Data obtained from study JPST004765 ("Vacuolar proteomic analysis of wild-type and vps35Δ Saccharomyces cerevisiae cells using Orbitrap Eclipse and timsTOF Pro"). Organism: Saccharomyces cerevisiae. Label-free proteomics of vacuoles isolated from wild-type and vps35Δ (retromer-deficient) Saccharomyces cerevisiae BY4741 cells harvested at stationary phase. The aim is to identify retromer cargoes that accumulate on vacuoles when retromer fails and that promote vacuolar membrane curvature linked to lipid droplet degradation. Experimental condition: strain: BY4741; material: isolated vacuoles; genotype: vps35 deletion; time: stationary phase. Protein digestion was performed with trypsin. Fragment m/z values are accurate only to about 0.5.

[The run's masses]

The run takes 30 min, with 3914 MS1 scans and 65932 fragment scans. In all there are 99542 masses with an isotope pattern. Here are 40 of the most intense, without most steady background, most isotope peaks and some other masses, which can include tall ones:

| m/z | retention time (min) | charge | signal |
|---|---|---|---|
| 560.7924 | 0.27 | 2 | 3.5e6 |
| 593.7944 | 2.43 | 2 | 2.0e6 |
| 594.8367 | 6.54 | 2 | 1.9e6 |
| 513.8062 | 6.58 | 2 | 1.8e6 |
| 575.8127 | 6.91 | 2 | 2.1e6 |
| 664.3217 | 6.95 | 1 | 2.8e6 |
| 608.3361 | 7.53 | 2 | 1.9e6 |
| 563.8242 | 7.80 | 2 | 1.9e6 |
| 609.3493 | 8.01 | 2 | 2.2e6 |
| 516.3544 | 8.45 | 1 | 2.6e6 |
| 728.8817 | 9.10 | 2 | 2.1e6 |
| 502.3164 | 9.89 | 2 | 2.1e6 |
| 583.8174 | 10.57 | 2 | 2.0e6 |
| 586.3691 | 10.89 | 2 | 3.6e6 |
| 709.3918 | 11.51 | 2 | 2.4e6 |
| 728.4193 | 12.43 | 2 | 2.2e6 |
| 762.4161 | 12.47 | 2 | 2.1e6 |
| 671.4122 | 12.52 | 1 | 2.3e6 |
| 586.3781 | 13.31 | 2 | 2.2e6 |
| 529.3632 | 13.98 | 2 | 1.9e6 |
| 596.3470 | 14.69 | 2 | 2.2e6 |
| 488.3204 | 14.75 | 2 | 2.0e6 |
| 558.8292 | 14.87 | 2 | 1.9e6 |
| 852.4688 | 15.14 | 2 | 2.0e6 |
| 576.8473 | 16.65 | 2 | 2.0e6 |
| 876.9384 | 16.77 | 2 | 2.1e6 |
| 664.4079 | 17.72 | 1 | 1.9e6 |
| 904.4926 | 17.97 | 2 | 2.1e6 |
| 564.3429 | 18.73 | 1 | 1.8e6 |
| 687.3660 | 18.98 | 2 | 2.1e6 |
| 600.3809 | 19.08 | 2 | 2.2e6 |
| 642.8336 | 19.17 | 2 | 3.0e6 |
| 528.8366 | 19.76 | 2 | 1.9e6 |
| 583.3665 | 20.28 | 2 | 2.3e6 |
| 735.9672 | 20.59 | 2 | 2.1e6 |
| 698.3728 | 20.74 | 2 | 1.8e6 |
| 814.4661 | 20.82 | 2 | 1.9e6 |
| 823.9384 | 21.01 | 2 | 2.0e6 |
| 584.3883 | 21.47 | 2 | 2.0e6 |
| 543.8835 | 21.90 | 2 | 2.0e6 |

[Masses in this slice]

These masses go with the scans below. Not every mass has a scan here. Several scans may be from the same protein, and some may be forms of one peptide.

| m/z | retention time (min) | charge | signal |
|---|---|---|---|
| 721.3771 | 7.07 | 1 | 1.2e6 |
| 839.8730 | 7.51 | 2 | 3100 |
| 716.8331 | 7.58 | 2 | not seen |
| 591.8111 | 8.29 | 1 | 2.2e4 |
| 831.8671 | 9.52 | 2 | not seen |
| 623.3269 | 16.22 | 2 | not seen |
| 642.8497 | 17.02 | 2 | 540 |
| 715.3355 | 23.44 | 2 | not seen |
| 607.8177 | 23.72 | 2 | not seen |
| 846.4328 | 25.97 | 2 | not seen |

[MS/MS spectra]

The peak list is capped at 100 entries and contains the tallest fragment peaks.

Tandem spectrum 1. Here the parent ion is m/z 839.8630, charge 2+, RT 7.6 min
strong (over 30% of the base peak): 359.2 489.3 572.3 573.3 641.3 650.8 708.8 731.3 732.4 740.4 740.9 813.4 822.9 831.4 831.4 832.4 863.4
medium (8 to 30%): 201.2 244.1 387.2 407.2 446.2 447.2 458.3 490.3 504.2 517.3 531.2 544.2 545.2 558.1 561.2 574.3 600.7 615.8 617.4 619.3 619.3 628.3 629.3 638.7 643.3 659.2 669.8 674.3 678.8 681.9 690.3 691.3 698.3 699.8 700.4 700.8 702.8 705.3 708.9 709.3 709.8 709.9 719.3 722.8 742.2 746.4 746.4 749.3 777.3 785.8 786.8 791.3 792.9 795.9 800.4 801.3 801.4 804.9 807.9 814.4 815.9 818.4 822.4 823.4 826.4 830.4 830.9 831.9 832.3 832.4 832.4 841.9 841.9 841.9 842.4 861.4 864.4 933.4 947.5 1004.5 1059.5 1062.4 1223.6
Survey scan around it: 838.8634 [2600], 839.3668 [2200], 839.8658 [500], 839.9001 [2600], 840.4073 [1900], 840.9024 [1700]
Ion assignments:
mz,ion
489.3,y4
617.4,y5 +Q
746.4,y6 +E
861.4,y7 +D
740.4,y12++
572.3,b5
719.3,b6 +M[+15.9949]
818.4,b7 +V
933.4,b8 +D
1062.4,b9 +E
800.4,b7-H2O
801.3,b7-NH3
544.2,a5
691.3,a6
830.9,prec-H2O++
490.3,y4 isotope
Candidate: AQEQDM[+15.9949]VDEQNEVK [high, 98%]

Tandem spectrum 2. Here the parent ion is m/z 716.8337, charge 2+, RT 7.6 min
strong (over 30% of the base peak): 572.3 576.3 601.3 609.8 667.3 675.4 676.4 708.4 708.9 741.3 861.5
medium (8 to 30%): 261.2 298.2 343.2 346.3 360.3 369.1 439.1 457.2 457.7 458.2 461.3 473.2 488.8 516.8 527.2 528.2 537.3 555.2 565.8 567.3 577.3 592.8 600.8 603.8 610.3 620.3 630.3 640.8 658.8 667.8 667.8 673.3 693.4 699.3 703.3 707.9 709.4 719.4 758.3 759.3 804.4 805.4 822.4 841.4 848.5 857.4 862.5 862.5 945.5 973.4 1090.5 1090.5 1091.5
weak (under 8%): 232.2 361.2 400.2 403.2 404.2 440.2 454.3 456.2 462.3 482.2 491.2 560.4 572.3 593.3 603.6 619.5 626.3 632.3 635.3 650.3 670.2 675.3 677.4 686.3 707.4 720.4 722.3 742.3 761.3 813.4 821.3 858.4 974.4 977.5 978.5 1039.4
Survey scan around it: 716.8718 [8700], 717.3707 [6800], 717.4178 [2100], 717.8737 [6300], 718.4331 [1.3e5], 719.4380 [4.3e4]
Ion assignments:
mz,ion
261.2,y2 +NK
360.3,y3 +V
461.3,y4 +T
576.3,y5 +D
675.4,y6 +V
804.4,y7 +E
861.5,y8 +G
488.8,y9++ +D
1090.5,y10 +N
609.8,y11++ +Q
667.3,y12++ +D
343.2,b3 +VDQ
457.2,b4 +N
572.3,b5 +D
758.3,b7 +GE
857.4,b8 +V
439.1,b4-H2O
555.2,b5-NH3
741.3,b7-NH3
707.9,prec-H2O++
361.2,y3 isotope
462.3,y4 isotope
577.3,y5 isotope
676.4,y6 isotope
742.3,b7-NH3 isotope
858.4,b8 isotope
862.5,y8 isotope
Candidate: VDQNDGEVDTVNK [high, 99%]

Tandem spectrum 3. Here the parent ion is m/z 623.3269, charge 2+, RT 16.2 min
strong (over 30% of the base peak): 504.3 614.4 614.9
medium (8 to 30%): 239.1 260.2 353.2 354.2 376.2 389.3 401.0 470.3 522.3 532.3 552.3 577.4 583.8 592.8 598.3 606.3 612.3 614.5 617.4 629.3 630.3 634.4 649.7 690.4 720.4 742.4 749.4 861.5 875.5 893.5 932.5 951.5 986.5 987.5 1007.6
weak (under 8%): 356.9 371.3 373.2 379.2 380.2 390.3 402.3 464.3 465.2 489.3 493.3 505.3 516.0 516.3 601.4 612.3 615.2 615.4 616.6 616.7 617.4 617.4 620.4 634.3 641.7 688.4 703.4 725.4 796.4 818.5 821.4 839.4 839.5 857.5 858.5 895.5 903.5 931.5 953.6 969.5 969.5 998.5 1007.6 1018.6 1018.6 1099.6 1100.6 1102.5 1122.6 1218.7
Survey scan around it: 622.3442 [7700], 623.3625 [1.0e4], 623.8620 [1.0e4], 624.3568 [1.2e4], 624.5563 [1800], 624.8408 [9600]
Ion assignments:
mz,ion
260.2,y2 +LK
389.3,y3 +E
504.3,y4 +D
617.4,y5 +L
893.5,y7 +YL
1007.6,y8 +N
239.1,b2 +HT
353.2,b3 +N
516.3,b4 +Y
629.3,b5 +L
742.4,b6 +L
857.5,b7 +D
986.5,b8 +E
1099.6,b9 +L
371.3,y3-H2O
875.5,y7-H2O
612.3,b5-NH3
725.4,b6-NH3
839.4,b7-H2O
969.5,b8-NH3
601.4,a5
614.4,prec-H2O++
505.3,y4 isotope
858.5,b7 isotope
987.5,b8 isotope
Candidate: HTNYLLDELK [high, 99%]

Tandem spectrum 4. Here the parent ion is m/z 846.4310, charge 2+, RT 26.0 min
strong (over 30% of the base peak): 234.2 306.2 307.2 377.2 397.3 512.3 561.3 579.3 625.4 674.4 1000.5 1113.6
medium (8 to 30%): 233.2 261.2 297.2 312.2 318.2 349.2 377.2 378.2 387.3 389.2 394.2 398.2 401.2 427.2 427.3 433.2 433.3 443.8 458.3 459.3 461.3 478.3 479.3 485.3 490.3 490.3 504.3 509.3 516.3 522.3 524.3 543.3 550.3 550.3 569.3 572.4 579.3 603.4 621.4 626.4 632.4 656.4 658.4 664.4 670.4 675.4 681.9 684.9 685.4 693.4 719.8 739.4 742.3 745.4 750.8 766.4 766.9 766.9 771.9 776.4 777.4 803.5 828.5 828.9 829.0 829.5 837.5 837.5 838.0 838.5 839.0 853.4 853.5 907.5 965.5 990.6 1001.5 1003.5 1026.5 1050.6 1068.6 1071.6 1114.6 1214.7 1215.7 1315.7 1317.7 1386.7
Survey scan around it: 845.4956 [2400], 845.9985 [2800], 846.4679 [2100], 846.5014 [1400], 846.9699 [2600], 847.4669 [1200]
Ion assignments:
mz,ion
234.2,y2 +SK
397.3,y3 +Y
512.3,y4 +D
625.4,y5 +L
853.4,y7 +DI
427.2,y7++
1000.5,y8 +F
1113.6,y9 +L
1214.7,y10 +T
1315.7,y11 +T
658.4,y11++
1386.7,y12 +A
306.2,b3 +AAY
377.2,b4 +A
478.3,b5 +T
579.3,b6 +T
561.3,b6-H2O
674.4,b7-H2O
349.2,a4
837.5,prec-H2O++
378.2,b4 isotope
398.2,y3 isotope
626.4,y5 isotope
675.4,b7-H2O isotope
1001.5,y8 isotope
1114.6,y9 isotope
1215.7,y10 isotope
Candidate: AAYATTLFDILDYSK [high, 99%]

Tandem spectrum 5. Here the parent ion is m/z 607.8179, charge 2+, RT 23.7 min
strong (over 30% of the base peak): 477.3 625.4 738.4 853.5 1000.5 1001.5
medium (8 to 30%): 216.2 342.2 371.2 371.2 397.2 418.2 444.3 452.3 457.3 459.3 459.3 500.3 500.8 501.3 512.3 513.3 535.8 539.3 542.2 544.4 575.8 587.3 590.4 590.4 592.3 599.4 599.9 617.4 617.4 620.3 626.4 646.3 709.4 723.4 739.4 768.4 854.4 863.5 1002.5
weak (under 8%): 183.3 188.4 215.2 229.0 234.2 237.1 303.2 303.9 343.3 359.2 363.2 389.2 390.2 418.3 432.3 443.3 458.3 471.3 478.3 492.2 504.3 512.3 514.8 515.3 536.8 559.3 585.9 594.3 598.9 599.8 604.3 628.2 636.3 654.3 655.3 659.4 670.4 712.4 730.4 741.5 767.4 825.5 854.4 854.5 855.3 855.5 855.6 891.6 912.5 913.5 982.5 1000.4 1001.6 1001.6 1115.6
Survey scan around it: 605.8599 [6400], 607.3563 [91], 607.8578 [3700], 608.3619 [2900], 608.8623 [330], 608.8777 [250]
Against scan 4, the neutral mass is about 477.23 Da lighter. Shared peaks include scan 4's y2, y3, y4, y5, y7 and y8.
Ion assignments:
mz,ion
234.2,y2 +SK
397.2,y3 +Y
512.3,y4 +D
625.4,y5 +L
738.4,y6 +I
853.5,y7 +D
1000.5,y8 +F
500.8,y8++
215.2,b2 +TL
477.3,b4 +FD
590.4,b5 +I
216.2,y2-H2O
982.5,y8-H2O
459.3,b4-H2O
598.9,prec-H2O++
478.3,b4 isotope
626.4,y5 isotope
739.4,y6 isotope
854.4,y7 isotope
1001.5,y8 isotope
Candidate: TLFDILDYSK [high, 99%]

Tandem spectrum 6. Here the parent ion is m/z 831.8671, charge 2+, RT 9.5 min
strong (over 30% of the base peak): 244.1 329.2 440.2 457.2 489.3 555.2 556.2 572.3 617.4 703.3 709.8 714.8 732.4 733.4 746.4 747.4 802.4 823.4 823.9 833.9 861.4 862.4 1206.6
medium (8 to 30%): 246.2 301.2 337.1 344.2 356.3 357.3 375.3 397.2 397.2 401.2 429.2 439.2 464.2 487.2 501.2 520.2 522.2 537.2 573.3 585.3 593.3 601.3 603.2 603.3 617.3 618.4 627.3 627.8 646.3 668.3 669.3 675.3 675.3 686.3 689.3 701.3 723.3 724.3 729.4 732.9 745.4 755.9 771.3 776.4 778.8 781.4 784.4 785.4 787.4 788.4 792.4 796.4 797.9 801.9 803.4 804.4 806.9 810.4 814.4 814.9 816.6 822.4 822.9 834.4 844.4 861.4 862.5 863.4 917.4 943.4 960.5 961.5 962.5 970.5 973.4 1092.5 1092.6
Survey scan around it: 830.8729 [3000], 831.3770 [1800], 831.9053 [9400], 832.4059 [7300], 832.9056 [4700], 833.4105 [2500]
Compared with scan 1, the neutral mass is about 15.99 Da lighter. Shared peaks include that scan's b5, y4, y5, y6 and y7. Shifted by that mass, divided by the ion's charge: scan 1's b6 to 703.3, b7 to 802.4, b8 to 917.4, y12++ to 732.4.
Ion assignments:
mz,ion
246.2,y2 +VK
375.3,y3 +E
489.3,y4 +N
617.4,y5 +Q
746.4,y6 +E
861.4,y7 +D
960.5,y8 +V
1206.6,y10 +DM
732.4,y12++ +EQ
796.4,y13++ +Q
329.2,b3 +AQE
457.2,b4 +Q
572.3,b5 +D
703.3,b6 +M
802.4,b7 +V
917.4,b8 +D
729.4,y6-NH3
844.4,y7-NH3
439.2,b4-H2O
440.2,b4-NH3
555.2,b5-NH3
686.3,b6-NH3
784.4,b7-H2O
785.4,b7-NH3
301.2,a3
429.2,a4
675.3,a6
822.9,prec-H2O++
573.3,b5 isotope
618.4,y5 isotope
747.4,y6 isotope
803.4,b7 isotope
961.5,y8 isotope
Candidate: AQEQDMVDEQNEVK [high, 99%]

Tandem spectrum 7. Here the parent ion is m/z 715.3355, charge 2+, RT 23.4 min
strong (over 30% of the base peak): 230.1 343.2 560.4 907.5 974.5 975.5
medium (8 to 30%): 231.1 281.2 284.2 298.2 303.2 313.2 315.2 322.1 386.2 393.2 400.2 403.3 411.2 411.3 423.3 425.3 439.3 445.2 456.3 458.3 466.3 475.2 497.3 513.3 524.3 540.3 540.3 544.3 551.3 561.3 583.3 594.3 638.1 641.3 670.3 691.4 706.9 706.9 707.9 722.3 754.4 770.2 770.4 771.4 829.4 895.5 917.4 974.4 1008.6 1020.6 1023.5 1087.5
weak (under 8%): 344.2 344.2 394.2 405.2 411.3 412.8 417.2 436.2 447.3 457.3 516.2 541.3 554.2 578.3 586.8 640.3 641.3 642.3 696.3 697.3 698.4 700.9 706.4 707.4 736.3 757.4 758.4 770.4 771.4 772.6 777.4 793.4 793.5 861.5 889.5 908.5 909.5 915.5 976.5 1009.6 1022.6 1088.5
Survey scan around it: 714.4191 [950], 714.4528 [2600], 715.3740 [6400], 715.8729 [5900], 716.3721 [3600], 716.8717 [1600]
Ion assignments:
mz,ion
425.3,y3 +FMK
540.3,y4 +D
641.3,y5 +T
770.4,y6 +E
917.4,y7 +F
974.5,y8 +G
1087.5,y9 +L
544.3,y9++
230.1,b2 +DN
343.2,b3 +L
456.3,b4 +L
513.3,b5 +G
439.3,b4-NH3
315.2,a3
706.4,prec-H2O++
1088.5,y9 isotope
Candidate: DNLLGFETDFMK [high, 99%]

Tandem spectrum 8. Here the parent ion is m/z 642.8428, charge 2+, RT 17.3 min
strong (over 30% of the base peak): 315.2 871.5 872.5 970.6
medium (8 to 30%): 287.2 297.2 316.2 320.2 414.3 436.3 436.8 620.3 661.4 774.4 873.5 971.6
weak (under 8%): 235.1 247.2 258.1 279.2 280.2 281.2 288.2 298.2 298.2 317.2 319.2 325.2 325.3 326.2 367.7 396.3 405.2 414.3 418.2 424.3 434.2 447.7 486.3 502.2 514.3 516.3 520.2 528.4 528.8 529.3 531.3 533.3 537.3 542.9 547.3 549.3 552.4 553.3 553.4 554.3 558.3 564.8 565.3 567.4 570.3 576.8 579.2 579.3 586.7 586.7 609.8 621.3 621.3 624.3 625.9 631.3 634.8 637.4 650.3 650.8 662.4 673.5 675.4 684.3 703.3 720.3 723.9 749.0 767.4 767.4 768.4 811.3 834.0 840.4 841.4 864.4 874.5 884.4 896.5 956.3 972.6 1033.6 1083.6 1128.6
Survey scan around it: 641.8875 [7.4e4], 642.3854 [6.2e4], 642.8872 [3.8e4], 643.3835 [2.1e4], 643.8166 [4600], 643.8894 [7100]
Ion assignments:
mz,ion
319.2,y3 +GDK
434.2,y4 +D
547.3,y5 +I
661.4,y6 +N
774.4,y7 +I
871.5,y8 +P
436.3,y8++
970.6,y9 +V
1083.6,y10 +I
315.2,b3 +NSI
414.3,b4 +V
529.3,y5-H2O
297.2,b3-H2O
396.3,b4-H2O
287.2,a3
662.4,y6 isotope
872.5,y8 isotope
971.6,y9 isotope
Candidate: NSIVPINIDGDK [high, 99%]

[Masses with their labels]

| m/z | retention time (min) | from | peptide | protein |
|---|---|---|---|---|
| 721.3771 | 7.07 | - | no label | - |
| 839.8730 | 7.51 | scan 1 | AQEQDM[+15.9949]VDEQNEVK | IES1 |
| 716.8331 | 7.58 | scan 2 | VDQNDGEVDTVNK | IES1 |
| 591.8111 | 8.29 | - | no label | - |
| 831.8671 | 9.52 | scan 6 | AQEQDMVDEQNEVK | IES1 |
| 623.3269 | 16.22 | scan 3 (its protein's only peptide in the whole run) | HTNYLLDELK | MOT3 (rests on one peptide) |
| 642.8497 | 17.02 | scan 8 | NSIVPINIDGDK | IES1 |
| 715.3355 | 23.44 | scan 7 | DNLLGFETDFMK | IES1 |
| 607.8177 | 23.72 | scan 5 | TLFDILDYSK | IES1 |
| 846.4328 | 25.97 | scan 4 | AAYATTLFDILDYSK | IES1 |

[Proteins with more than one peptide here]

- Scans 1, 2, 4, 5, 6, 7 and 8: 6 peptides of Ino eighty subunit 1 (IES1, P43579). These scans cover residues 165-176, 305-317, 349-362, 375-389 and 651-662 of its 692 residues.